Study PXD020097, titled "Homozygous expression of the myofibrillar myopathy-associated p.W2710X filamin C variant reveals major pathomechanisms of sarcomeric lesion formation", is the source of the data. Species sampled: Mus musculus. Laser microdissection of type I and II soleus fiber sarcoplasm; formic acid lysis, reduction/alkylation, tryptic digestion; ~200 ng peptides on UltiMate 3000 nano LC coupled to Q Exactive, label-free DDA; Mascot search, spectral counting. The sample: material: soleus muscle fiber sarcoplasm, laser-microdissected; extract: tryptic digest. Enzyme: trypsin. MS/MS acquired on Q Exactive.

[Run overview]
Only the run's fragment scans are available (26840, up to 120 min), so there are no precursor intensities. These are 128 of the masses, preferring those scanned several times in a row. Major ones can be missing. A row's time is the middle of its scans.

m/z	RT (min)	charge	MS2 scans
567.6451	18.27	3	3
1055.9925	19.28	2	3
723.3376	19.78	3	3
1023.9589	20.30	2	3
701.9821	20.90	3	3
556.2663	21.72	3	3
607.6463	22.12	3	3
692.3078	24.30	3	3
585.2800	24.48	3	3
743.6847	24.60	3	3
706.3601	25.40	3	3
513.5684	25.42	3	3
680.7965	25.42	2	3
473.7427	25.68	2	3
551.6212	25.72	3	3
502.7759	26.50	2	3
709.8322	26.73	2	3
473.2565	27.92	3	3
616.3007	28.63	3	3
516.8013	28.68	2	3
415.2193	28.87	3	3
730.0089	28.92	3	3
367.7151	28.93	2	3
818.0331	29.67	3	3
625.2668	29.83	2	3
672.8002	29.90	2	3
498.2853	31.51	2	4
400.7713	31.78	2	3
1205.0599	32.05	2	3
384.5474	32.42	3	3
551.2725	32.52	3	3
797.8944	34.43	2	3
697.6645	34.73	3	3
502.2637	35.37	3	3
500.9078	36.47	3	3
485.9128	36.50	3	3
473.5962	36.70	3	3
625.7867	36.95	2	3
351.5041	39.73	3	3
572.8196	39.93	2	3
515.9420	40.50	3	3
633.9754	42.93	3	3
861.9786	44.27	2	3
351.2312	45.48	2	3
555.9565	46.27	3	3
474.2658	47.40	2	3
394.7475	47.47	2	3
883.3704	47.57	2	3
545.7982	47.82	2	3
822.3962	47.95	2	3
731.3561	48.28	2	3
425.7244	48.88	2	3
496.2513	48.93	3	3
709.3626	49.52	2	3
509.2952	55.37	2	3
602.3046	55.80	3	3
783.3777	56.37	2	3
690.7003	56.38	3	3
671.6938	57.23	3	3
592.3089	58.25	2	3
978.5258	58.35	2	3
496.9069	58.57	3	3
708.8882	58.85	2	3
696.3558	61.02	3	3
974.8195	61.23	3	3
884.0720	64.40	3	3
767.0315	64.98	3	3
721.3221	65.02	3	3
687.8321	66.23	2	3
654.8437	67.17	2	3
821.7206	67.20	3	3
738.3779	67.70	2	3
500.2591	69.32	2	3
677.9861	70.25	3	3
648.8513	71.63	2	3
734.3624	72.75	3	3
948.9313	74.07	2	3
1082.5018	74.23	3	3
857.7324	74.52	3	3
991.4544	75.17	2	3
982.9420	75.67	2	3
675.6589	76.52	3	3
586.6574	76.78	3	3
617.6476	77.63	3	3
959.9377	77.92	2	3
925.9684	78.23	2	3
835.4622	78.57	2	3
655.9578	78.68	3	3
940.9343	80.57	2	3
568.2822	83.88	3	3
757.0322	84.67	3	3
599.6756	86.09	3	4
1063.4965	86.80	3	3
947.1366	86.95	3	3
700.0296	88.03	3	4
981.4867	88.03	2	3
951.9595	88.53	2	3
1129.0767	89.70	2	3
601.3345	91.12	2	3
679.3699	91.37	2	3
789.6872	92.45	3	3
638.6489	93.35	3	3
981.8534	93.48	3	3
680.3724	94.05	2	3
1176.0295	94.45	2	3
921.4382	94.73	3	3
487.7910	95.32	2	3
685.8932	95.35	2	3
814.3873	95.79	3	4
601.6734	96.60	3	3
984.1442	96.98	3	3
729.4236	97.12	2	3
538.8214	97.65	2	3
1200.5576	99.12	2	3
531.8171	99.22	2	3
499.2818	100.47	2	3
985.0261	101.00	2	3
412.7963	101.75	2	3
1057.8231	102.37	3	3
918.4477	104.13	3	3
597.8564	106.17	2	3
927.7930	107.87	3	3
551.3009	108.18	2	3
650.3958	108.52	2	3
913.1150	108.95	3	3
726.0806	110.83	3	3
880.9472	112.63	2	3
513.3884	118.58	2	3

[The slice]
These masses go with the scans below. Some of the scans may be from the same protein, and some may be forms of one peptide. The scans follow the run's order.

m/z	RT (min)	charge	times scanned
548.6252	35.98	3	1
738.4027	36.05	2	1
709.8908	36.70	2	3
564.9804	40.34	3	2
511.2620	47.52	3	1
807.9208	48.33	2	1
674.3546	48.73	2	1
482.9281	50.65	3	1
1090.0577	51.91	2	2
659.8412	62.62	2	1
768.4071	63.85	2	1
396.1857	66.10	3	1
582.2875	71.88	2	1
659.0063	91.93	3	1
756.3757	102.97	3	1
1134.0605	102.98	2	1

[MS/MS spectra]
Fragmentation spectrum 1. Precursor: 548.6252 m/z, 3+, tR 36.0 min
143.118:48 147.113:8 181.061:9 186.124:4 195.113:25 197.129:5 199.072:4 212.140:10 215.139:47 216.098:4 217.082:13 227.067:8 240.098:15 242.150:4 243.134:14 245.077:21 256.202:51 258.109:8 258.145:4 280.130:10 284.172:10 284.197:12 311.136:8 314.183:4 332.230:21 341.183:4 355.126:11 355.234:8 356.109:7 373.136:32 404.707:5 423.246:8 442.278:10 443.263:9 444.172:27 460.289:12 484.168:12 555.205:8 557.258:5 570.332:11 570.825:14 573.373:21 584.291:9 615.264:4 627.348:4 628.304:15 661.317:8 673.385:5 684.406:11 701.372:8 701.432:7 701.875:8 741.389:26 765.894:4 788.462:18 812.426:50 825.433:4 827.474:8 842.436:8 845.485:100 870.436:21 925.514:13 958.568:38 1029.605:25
Interpretation: IEDEQALGSQLQK[+57.0215]K (prob. 0.85)
Fragment annotation:
- y1, 147.11
- a2, 215.14
- int. SQ, 216.10
- int. ED-CO, 217.08
- int. ED-H2O, 227.07
- int. EQ-H2O, 240.10
- int. QL, 242.15
- b2, 243.13
- int. ED, 245.08
- int. EQ, 258.11
- int. LGS, 258.15
- int. QK[+57.0215], 314.18
- y2, 332.23
- int. DEQ-H2O, 355.13
- int. DEQ, 373.14
- y7^2+, 423.25
- y3-H2O, 442.28
- y3-NH3, 443.26
- int. DEQA, 444.17
- y3, 460.29
- y10-H2O^2+, 570.33
- y10-NH3^2+, 570.83
- y4, 573.37
- b5, 615.26
- y5-NH3, 684.41
- y12^2+, 701.37
- y5, 701.43
- y12^2+ M+1, 701.88
- y13^2+, 765.89
- y6, 788.46
- y7-H2O, 827.47
- y7, 845.49
- y8, 958.57
- y9, 1029.61

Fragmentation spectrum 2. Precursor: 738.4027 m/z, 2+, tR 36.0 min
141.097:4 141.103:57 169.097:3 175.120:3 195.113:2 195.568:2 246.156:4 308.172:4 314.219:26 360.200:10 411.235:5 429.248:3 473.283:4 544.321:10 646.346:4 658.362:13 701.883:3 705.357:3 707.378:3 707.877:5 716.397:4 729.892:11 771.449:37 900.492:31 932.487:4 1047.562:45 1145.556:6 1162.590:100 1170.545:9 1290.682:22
Interpretation: [+57.0215]-KKDFELNALNAR (prob. 0.85)
Fragment annotation:
- y1, 175.12
- y2, 246.16
- b2, 314.22
- y3, 360.20
- b3-H2O, 411.24
- b3, 429.25
- y4, 473.28
- y5, 544.32
- y6, 658.36
- b5, 705.36
- p-NH3^2+, 729.89
- y7, 771.45
- y8, 900.49
- b7, 932.49
- y9, 1047.56
- y10-NH3, 1145.56
- y10, 1162.59
- y11, 1290.68

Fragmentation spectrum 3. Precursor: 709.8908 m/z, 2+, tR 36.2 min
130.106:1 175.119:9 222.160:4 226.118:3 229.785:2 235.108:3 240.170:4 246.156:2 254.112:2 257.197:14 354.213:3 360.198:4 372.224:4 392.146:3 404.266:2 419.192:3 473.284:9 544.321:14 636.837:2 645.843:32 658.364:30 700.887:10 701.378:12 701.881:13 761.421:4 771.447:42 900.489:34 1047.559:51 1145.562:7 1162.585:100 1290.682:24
Compared with scan 2, the neutral mass is about 57.02 Da lighter. The peaks in common include that scan's y4, y5, y6, y7, y8, y9, y10 and y11. Moved by the same mass: scan 2's b2 to 257.20, b3 to 372.22.
Interpretation: KKDFELNALNAR (prob. 0.99)
Fragment annotation:
- y1, 175.12
- b2-NH3, 240.17
- y2, 246.16
- b2, 257.20
- b3-H2O, 354.21
- y3, 360.20
- b3, 372.22
- int. DFE, 392.15
- y4, 473.28
- y5, 544.32
- y11-H2O^2+, 636.84
- y11^2+, 645.84
- y6, 658.36
- p-H2O^2+, 700.89
- p-NH3^2+, 701.38
- p-NH3^2+ M+1, 701.88
- b6, 761.42
- y7, 771.45
- y8, 900.49
- y9, 1047.56
- y10-NH3, 1145.56
- y10, 1162.59
- y11, 1290.68

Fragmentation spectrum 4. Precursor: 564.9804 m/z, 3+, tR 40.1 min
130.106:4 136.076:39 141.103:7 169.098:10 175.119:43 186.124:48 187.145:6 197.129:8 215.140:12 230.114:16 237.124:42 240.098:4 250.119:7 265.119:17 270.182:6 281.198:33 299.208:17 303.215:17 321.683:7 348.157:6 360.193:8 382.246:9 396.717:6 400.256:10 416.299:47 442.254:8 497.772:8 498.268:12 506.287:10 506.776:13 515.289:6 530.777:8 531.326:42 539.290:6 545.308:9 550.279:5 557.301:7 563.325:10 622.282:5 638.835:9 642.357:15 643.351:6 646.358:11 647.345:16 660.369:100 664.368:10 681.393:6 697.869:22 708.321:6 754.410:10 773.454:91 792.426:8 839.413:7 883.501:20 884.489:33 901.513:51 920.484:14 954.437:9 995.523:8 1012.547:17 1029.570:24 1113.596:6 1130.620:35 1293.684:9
Interpretation: GKLTYTQQLEDLKR (prob. 0.99)
Fragment annotation:
- Y immonium, 136.08
- b3-H2O^2+, 141.10
- b2-NH3, 169.10
- y1, 175.12
- b2, 186.12
- int. LT-CO, 187.15
- int. LT-H2O, 197.13
- int. LT, 215.14
- int. TQ, 230.11
- int. TY-CO, 237.12
- int. TY, 265.12
- b3-H2O, 281.20
- b3, 299.21
- y2, 303.22
- y5-H2O^2+, 321.68
- b4-H2O, 382.25
- b7^2+, 396.72
- b4, 400.26
- y3, 416.30
- y7-H2O^2+, 442.25
- y8-H2O^2+, 506.29
- y8-NH3^2+, 506.78
- y8^2+, 515.29
- y4, 531.33
- b5-H2O, 545.31
- y9-NH3^2+, 557.30
- b5, 563.33
- y10-NH3^2+, 638.84
- y5-H2O, 642.36
- b6-H2O, 646.36
- y10^2+, 647.35
- y5, 660.37
- b6, 664.37
- y11^2+, 697.87
- y12^2+, 754.41
- y6, 773.45
- b7, 792.43
- y7-H2O, 883.50
- y7-NH3, 884.49
- y7, 901.51
- b8, 920.48
- y8-NH3, 1012.55
- y8, 1029.57
- y9-NH3, 1113.60
- y9, 1130.62
- y10, 1293.68

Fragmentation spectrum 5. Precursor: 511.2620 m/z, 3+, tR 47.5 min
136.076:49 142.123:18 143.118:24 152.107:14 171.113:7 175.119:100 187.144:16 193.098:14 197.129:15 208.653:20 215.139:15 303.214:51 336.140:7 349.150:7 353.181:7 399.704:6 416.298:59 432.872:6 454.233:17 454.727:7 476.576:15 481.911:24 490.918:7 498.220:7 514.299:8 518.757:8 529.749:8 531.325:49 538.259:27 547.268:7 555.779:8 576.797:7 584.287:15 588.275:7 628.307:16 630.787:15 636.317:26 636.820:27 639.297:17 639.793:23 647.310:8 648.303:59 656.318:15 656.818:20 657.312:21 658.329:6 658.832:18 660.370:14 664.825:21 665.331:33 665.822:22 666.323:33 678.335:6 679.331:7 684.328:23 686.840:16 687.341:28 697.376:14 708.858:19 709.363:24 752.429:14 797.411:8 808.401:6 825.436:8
Compared with scan 4, this peptide measures about 161.16 Da lighter. The peaks in common include that scan's y1, y2, y3 and y4.
Interpretation: LTYTQQLEDLKR, carrying an aluminium ion in place of three protons (+23.958 Da) at an undetermined site (prob. 0.90)
Fragment annotation:
- Y immonium, 136.08
- y1, 175.12
- a2, 187.14
- b2-H2O, 197.13
- y3^2+, 208.65
- b2, 215.14
- y2, 303.21
- y3, 416.30
- y7-H2O^2+, 454.23
- y7-NH3^2+, 454.73
- y4-NH3, 514.30
- y8-NH3^2+, 518.76
- y4, 531.33
- b11^2+, 679.33
- y5, 684.33
- y6, 797.41

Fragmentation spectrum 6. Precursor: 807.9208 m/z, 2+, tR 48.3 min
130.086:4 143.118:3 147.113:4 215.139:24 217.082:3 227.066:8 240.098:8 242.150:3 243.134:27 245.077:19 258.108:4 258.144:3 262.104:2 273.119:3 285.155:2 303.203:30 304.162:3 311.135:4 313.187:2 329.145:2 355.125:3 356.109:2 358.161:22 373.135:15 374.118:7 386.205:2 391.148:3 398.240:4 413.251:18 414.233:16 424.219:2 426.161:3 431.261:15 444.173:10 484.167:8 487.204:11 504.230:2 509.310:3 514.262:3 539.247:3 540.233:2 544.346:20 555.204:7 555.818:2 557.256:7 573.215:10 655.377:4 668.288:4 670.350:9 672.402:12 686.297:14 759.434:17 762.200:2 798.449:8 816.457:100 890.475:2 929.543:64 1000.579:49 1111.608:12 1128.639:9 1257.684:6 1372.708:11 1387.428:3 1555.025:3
Compared with scan 1, the neutral mass is about 29.03 Da lighter. The peaks in common include scan 1's b2 and y1. Shifted by that mass: scan 1's y2 to 303.20, y3 to 431.26, y4 to 544.35, y5 to 672.40, y6 to 759.43.
Interpretation: IEDEQALGSQLQK[+27.9949]K (prob. 0.90)
Fragment annotation:
- y1-NH3, 130.09
- y1, 147.11
- a2, 215.14
- int. ED-CO, 217.08
- int. ED-H2O, 227.07
- int. EQ-H2O, 240.10
- int. QL, 242.15
- b2, 243.13
- int. ED, 245.08
- int. EQ, 258.11
- int. LGS, 258.14
- int. GSQ, 273.12
- int. QK[+27.9949], 285.16
- y2, 303.20
- int. EQA-H2O, 311.14
- int. QAL, 313.19
- int. EQA, 329.15
- int. DEQ-H2O, 355.13
- int. EDE-H2O, 356.11
- b3, 358.16
- int. DEQ, 373.14
- int. EDE, 374.12
- int. LGSQ, 386.21
- int. LQK[+27.9949], 398.24
- y3-H2O, 413.25
- y3-NH3, 414.23
- y3, 431.26
- int. DEQA, 444.17
- b4, 487.20
- y4, 544.35
- y10-H2O^2+, 555.82
- y5-NH3, 655.38
- b6-H2O, 668.29
- y5, 672.40
- b6, 686.30
- y6, 759.43
- y7-H2O, 798.45
- y7, 816.46
- y8, 929.54
- y9, 1000.58
- y10-NH3, 1111.61
- y10, 1128.64
- y11, 1257.68
- y12, 1372.71

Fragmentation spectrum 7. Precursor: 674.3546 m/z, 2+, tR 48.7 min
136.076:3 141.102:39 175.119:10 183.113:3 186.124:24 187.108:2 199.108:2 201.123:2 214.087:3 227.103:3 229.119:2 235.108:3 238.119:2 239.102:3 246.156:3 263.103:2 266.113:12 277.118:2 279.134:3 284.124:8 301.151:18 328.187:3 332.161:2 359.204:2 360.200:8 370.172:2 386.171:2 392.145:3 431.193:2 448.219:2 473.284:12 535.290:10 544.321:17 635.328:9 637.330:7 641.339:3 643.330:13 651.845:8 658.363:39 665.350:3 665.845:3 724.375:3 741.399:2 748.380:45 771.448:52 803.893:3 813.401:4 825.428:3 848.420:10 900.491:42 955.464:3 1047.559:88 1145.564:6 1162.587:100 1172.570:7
Compared with scan 3, this peptide measures about 71.07 Da lighter. Shared peaks include scan 3's y3, y4, y5, y6, y7, y8, y9 and y10. Moved by the same mass: scan 3's b2 to 186.12 (b1 here), b3 to 301.15 (b2 here).
Interpretation: [+57.0215]-KDFELNALNAR (prob. 0.85); or K[+57.0215]DFELNALNAR (prob. 0.05)
Fragment annotation for the first candidate:
- y1, 175.12
- b1, 186.12
- int. DF-CO, 235.11
- y2, 246.16
- int. DF, 263.10
- int. FE, 277.12
- b2-NH3, 284.12
- b2, 301.15
- y3, 360.20
- int. DFE, 392.15
- b3-NH3, 431.19
- b3, 448.22
- y4, 473.28
- y5, 544.32
- y6-NH3, 641.34
- y6, 658.36
- p-H2O^2+, 665.35
- p-NH3^2+, 665.85
- y7, 771.45
- y8, 900.49
- y9, 1047.56
- y10-NH3, 1145.56
- y10, 1162.59

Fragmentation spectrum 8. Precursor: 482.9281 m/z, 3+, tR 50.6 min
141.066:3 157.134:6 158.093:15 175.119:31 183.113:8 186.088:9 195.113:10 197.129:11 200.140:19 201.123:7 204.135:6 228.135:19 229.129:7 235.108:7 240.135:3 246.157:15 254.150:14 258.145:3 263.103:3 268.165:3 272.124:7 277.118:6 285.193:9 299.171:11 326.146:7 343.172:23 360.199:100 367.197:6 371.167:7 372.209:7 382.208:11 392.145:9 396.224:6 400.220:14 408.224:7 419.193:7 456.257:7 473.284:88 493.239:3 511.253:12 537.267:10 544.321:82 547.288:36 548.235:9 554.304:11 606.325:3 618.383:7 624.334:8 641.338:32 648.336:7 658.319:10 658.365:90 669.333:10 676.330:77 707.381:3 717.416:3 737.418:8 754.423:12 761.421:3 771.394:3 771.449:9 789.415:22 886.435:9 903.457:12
Against scan 3, the neutral mass is about 28.00 Da heavier. Shared peaks include scan 3's y1, y2, y3, y4, y5, y6 and y7. Shifted by that mass: scan 3's b2 to 285.19, b3 to 400.22, b6 to 789.42.
Interpretation: KK[+27.9949]DFELNALNAR (prob. 0.55); or K[+27.9949]KDFELNALNAR (prob. 0.35)
Fragment annotation for the first candidate:
- y1-NH3, 158.09
- y1, 175.12
- int. NA, 186.09
- int. LN-CO, 200.14
- int. LN, 228.14
- y2-NH3, 229.13
- int. DF-CO, 235.11
- y2, 246.16
- int. DF, 263.10
- b2-NH3, 268.17
- int. K[+27.9949]D, 272.12
- int. FE, 277.12
- b2, 285.19
- int. LNA, 299.17
- y3-NH3, 343.17
- y3, 360.20
- b3-H2O, 382.21
- int. DFE, 392.15
- b3, 400.22
- int. K[+27.9949]DF, 419.19
- y4-NH3, 456.26
- y4, 473.28
- y5, 544.32
- b4, 547.29
- int. K[+27.9949]DFE, 548.24
- y6-NH3, 641.34
- a5, 648.34
- b5-H2O, 658.32
- y6, 658.37
- b5, 676.33
- y7-NH3, 754.42
- a6, 761.42
- y7, 771.45
- b6, 789.42
- b7-NH3, 886.44
- b7, 903.46

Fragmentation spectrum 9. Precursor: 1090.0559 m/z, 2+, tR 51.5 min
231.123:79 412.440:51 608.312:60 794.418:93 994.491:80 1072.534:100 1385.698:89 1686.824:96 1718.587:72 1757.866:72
Interpretation: KK[+27.9949]HADSVAELGEQIDNLQR (prob. 0.20); or [+27.9949]-KKHADSVAELGEQIDNLQR (prob. 0.10); or K[+27.9949]KHADSVAELGEQIDNLQR (prob. 0.10)
Fragment annotation for the first candidate:
- b5, 608.31
- b7, 794.42
- b9, 994.49
- y9, 1072.53
- y12, 1385.70
- y15, 1686.82
- y16, 1757.87

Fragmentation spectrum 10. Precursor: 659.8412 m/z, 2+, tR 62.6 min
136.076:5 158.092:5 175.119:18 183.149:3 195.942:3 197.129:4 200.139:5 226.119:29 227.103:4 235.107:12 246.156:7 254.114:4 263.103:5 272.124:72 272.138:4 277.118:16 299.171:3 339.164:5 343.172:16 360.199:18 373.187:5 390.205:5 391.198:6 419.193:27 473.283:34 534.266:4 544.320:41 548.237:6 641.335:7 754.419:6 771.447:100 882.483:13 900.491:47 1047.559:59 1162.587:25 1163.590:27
Compared with scan 7, the neutral mass is about 29.03 Da lighter. Shared peaks include scan 7's y2, y3, y4, y5, y7, y8, y9 and y10. Shifted by that mass: scan 7's b2 to 272.12, b3 to 419.19.
Interpretation: K[+27.9949]DFELNALNAR (prob. 0.70); or [+27.9949]-KDFELNALNAR (prob. 0.20)
Fragment annotation for the first candidate:
- y1-NH3, 158.09
- y1, 175.12
- int. DF-CO, 235.11
- y2, 246.16
- b2-H2O, 254.11
- int. DF, 263.10
- b2, 272.12
- int. FE, 277.12
- int. LNA, 299.17
- y3-NH3, 343.17
- y3, 360.20
- int. FEL, 390.21
- a3, 391.20
- b3, 419.19
- y4, 473.28
- y5, 544.32
- b4, 548.24
- y6-NH3, 641.34
- y7-NH3, 754.42
- y7, 771.45
- y8-H2O, 882.48
- y8, 900.49
- y9, 1047.56
- y10, 1162.59
- y10 M+1, 1163.59

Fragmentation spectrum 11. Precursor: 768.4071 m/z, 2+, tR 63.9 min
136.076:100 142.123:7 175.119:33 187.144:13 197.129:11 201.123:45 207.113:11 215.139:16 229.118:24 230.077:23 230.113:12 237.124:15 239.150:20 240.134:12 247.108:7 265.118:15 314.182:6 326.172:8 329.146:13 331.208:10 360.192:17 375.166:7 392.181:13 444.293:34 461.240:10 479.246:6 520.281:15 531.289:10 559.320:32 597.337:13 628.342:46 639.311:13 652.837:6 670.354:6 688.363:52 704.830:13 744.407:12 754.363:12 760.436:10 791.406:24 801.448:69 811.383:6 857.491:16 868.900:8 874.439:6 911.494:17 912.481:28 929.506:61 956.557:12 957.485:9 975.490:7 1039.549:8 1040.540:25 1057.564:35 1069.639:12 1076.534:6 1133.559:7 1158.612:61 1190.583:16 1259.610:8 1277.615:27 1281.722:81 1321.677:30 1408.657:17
Compared with scan 5, this peptide measures about 4.04 Da heavier. The peaks in common include scan 5's b2 and y1. Moved by the same mass: that scan's y5 to 688.36, y6 to 801.45.
Interpretation: LTYTQQLEDLK[+27.9949]R (prob. 0.90)
Fragment annotation:
- Y immonium, 136.08
- y1, 175.12
- a2, 187.14
- b2-H2O, 197.13
- int. DL-CO, 201.12
- b2, 215.14
- int. DL, 229.12
- int. TQ, 230.11
- int. TY-CO, 237.12
- int. TY-H2O, 247.11
- int. TY, 265.12
- y2-NH3, 314.18
- y2, 331.21
- b3-H2O, 360.19
- y3, 444.29
- b4-H2O, 461.24
- b4, 479.25
- y8-H2O^2+, 520.28
- y4, 559.32
- y5-H2O, 670.35
- y5, 688.36
- y6, 801.45
- y7-H2O, 911.49
- y7-NH3, 912.48
- y7, 929.51
- y8-H2O, 1039.55
- y8-NH3, 1040.54
- y8, 1057.56
- y9, 1158.61
- y10, 1321.68

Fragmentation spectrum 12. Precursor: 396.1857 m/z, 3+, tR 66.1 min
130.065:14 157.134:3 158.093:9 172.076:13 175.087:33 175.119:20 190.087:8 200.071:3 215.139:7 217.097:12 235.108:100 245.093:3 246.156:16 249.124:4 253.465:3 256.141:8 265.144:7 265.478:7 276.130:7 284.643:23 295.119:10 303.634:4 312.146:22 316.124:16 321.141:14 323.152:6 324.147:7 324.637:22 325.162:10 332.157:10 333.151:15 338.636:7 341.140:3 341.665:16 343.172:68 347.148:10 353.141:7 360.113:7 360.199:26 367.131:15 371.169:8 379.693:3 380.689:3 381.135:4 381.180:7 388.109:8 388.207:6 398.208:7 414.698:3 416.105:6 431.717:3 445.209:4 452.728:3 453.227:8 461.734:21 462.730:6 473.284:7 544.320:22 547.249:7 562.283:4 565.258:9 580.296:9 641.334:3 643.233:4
Against scan 7, this peptide measures about 161.16 Da lighter. The peaks in common include scan 7's y1, y2, y3, y4 and y5.
Interpretation: DFELNALNAR with an aluminium ion in place of three protons (+23.958 Da) (unlocalised) (prob. 0.90)
Fragment annotation:
- y1-NH3, 158.09
- y1, 175.12
- a2, 235.11
- b2-H2O, 245.09
- y2, 246.16
- y3-NH3, 343.17
- y3, 360.20
- int. E[+23.9581]LN, 381.14
- a3, 388.11
- b3, 416.11
- y8^2+, 462.73
- y4, 473.28
- y5, 544.32
- y6-NH3, 641.33
- b5, 643.23

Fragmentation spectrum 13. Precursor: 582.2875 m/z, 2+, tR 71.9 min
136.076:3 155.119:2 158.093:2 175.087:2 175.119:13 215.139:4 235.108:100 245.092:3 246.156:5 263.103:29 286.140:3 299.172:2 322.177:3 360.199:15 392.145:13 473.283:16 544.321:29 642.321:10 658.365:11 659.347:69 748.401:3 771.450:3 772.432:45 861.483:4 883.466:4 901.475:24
Compared with scan 12, the neutral mass is about 22.97 Da lighter. The peaks in common include scan 12's y1, y2, y3, y4 and y5.
Interpretation: DFELN[+0.9840]ALNAR (prob. 0.99)
Fragment annotation:
- y1-NH3, 158.09
- y1, 175.12
- a2, 235.11
- b2-H2O, 245.09
- y2, 246.16
- b2, 263.10
- int. ALN, 299.17
- y3, 360.20
- b3, 392.15
- y4, 473.28
- y5, 544.32
- y6-NH3, 642.32
- y6, 659.35
- y7, 772.43
- y8-H2O, 883.47
- y8, 901.48

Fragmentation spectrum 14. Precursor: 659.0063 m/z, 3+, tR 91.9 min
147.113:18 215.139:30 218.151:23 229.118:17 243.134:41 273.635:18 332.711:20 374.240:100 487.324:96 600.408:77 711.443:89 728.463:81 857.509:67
Interpretation: LELDDVTSNMEQIIK[+27.9949]AK (prob. 0.90)
Fragment annotation:
- y1, 147.11
- a2, 215.14
- y2, 218.15
- int. LD, 229.12
- b2, 243.13
- y3, 374.24
- y4, 487.32
- y5, 600.41
- y6-NH3, 711.44
- y6, 728.46
- y7, 857.51

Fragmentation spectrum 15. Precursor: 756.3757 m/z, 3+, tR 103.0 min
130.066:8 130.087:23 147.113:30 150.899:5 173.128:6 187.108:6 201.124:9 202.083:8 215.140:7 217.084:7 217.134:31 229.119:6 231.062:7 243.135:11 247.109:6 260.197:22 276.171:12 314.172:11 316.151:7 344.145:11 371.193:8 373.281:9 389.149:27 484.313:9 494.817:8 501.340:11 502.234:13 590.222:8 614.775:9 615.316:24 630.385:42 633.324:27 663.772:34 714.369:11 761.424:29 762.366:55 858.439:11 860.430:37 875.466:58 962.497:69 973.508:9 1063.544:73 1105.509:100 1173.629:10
Interpretation: SEFK[+27.9949]LELDDVTSNMEQIIK (prob. 0.50); or [+27.9949]-SEFKLELDDVTSNMEQIIK (prob. 0.35)
Fragment annotation for the first candidate:
- y1-NH3, 130.09
- y1, 147.11
- int. VT-CO, 173.13
- int. VT, 201.12
- int. SN, 202.08
- int. LE-CO, 215.14
- b2, 217.08
- int. LD, 229.12
- int. DD, 231.06
- int. LE, 243.14
- y2, 260.20
- int. DVT, 316.15
- int. LDD, 344.15
- int. EQI, 371.19
- y3, 373.28
- int. MEQ, 389.15
- y4-NH3, 484.31
- y4, 501.34
- b4-H2O, 502.23
- b5-H2O, 615.32
- y5, 630.39
- b5, 633.32
- y6, 761.42
- b6, 762.37
- b7-NH3, 858.44
- b7, 875.47
- y8, 962.50
- y9, 1063.54
- b9, 1105.51

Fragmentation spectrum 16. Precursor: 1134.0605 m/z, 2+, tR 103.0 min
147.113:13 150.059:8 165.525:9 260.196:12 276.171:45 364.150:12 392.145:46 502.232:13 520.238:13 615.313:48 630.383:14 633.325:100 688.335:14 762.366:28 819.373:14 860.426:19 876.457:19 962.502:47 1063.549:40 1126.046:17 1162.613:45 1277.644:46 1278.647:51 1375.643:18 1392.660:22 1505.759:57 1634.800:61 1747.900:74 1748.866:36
Interpretation: [+27.9949]-SEFKLELDDVTSNMEQIIK (prob. 0.75); or SEFK[+27.9949]LELDDVTSNMEQIIK (prob. 0.10)
Fragment annotation for the first candidate:
- y1, 147.11
- y2, 260.20
- int. FK, 276.17
- a3, 364.15
- b3, 392.15
- b4-H2O, 502.23
- b4, 520.24
- b5-H2O, 615.31
- y5, 630.38
- b5, 633.33
- y12-NH3^2+, 688.34
- b6, 762.37
- b14^2+, 819.37
- y8, 962.50
- y9, 1063.55
- y10, 1162.61
- y11, 1277.64
- y11 M+1, 1278.65
- b12-NH3, 1375.64
- b12, 1392.66
- y13, 1505.76
- y14, 1634.80
- y15, 1747.90

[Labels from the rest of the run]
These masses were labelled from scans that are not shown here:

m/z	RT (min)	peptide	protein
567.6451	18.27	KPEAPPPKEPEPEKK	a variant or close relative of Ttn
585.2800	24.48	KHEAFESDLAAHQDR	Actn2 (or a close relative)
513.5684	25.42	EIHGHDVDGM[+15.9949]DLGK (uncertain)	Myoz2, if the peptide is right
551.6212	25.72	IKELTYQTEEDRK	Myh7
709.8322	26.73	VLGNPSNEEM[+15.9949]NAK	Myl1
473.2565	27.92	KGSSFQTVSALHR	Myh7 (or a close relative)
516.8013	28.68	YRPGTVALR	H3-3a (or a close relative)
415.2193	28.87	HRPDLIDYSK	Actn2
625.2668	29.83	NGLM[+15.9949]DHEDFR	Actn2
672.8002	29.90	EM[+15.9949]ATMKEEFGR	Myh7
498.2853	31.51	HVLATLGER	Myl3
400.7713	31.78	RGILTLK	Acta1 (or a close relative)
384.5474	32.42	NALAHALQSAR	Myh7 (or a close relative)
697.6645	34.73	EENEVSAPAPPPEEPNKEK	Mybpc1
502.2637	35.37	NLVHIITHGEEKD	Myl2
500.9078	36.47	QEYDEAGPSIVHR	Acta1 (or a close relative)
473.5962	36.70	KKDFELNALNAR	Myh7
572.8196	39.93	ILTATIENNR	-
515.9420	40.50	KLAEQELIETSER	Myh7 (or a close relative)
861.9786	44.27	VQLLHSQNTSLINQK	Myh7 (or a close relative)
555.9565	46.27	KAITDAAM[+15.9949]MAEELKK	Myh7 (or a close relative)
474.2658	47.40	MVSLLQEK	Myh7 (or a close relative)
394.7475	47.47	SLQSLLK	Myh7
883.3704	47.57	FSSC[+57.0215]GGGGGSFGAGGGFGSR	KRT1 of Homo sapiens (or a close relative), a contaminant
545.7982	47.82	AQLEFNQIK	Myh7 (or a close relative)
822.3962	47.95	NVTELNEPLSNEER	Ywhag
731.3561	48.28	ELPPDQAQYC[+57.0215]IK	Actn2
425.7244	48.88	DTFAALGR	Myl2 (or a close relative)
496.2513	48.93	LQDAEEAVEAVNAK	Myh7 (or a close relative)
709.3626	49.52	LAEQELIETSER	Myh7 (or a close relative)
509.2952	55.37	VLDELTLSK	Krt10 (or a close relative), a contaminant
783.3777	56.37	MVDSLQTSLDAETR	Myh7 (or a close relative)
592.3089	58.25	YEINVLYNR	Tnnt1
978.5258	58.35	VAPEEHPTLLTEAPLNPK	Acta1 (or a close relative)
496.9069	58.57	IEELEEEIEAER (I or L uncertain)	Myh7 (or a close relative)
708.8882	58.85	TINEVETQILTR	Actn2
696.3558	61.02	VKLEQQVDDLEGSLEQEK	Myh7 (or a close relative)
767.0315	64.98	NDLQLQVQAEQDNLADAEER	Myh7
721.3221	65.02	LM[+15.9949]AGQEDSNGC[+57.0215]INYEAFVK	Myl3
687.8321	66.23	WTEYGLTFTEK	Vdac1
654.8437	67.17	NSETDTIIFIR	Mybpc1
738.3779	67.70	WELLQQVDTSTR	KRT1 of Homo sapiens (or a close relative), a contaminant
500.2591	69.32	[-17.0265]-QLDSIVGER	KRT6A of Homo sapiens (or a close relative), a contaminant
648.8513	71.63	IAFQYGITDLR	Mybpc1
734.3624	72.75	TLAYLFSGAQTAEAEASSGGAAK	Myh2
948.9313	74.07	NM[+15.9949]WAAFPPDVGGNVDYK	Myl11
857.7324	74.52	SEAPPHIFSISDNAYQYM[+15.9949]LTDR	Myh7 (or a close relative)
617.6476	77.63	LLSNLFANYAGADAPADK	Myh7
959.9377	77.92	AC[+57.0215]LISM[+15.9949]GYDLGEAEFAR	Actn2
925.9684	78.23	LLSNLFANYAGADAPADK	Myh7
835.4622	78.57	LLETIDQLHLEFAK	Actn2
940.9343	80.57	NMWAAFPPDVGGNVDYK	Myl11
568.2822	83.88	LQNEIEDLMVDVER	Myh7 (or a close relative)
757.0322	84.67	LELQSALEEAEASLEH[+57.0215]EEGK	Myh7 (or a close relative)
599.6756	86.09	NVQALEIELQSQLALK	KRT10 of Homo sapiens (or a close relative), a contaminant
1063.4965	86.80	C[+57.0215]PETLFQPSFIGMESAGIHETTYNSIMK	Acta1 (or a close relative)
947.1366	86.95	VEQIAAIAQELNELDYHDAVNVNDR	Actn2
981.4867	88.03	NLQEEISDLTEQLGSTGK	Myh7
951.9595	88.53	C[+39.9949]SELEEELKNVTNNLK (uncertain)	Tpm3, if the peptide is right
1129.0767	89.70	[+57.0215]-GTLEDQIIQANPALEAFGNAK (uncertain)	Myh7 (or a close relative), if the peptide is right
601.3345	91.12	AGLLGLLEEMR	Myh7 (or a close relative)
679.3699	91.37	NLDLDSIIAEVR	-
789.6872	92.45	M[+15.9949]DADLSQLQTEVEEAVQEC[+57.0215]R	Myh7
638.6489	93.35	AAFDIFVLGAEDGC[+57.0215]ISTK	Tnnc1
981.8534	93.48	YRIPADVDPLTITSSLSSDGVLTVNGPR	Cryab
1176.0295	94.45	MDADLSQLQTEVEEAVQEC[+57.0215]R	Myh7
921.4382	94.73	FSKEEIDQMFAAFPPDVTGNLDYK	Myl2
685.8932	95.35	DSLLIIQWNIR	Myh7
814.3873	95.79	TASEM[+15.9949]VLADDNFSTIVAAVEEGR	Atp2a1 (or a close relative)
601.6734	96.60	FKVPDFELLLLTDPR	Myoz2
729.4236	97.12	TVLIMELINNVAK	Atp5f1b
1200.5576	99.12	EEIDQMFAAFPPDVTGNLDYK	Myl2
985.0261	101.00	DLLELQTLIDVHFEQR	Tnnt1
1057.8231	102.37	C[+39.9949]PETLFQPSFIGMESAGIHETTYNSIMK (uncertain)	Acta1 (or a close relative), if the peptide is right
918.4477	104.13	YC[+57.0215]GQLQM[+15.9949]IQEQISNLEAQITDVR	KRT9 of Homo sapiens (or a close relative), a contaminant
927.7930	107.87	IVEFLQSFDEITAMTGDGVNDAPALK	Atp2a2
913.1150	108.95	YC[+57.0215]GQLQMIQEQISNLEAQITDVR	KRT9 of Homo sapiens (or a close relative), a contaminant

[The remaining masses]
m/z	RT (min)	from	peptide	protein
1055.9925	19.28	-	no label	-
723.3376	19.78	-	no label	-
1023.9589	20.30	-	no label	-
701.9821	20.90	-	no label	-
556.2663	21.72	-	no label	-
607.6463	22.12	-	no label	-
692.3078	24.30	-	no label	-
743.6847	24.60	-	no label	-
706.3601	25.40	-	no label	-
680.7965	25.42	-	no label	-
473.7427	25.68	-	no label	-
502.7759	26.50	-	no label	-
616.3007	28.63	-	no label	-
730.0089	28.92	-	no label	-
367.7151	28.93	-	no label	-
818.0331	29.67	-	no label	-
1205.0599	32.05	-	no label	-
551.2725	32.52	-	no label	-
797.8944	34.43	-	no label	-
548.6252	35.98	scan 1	IEDEQALGSQLQK[+57.0215]K	Myh7
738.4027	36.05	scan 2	[+57.0215]-KKDFELNALNAR	Myh7
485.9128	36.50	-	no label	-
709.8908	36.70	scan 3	KKDFELNALNAR	Myh7
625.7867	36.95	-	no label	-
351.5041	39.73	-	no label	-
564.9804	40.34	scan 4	GKLTYTQQLEDLKR	Myh7
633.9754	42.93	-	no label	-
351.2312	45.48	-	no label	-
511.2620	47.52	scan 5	LTYTQQLEDLKR with an aluminium ion in place of three protons (+23.958 Da) (unlocalised)	Myh7
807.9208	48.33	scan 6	IEDEQALGSQLQK[+27.9949]K	Myh7
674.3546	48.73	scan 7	[+57.0215]-KDFELNALNAR (site uncertain)	Myh7
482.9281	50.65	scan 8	KK[+27.9949]DFELNALNAR (site uncertain)	Myh7
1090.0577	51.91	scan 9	KK[+27.9949]HADSVAELGEQIDNLQR (only a guess)	Myh7 (or a close relative), if the peptide is right
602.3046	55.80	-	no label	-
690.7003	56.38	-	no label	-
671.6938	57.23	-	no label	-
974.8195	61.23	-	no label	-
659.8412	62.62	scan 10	K[+27.9949]DFELNALNAR (site uncertain)	Myh7
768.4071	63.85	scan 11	LTYTQQLEDLK[+27.9949]R	Myh7
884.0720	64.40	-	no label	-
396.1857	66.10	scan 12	DFELNALNAR + an aluminium ion in place of three protons (+23.958 Da) (site open)	Myh7
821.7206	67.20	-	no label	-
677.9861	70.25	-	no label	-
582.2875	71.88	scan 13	DFELN[+0.9840]ALNAR	Myh7
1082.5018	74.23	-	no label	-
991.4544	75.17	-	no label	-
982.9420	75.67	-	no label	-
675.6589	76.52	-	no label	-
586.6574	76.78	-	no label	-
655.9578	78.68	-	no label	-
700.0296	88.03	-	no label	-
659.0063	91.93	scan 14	LELDDVTSNMEQIIK[+27.9949]AK	Myh7 (or a close relative)
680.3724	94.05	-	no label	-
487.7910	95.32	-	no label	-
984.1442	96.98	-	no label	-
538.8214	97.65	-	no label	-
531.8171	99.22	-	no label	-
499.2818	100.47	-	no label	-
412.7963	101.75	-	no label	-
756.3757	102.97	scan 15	SEFK[+27.9949]LELDDVTSNMEQIIK (site uncertain)	Myh7 (or a close relative)
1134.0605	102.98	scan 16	[+27.9949]-SEFKLELDDVTSNMEQIIK (site uncertain)	Myh7 (or a close relative)
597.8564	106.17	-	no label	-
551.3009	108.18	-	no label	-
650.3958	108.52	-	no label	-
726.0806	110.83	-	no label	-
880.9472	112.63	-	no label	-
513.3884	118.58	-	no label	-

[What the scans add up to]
- Scans 1, 2, 3, 4, 5, 6, 7, 8, 10, 11, 12, 13, 14, 15 and 16: 8 peptides of Myosin-7 (Myh7, Q91Z83). These scans cover residues 1082-1107, 1222-1242 and 1304-1317 of its 1935 residues. 2 of the peptides could also come from a close relative. Scan 9 may belong here too.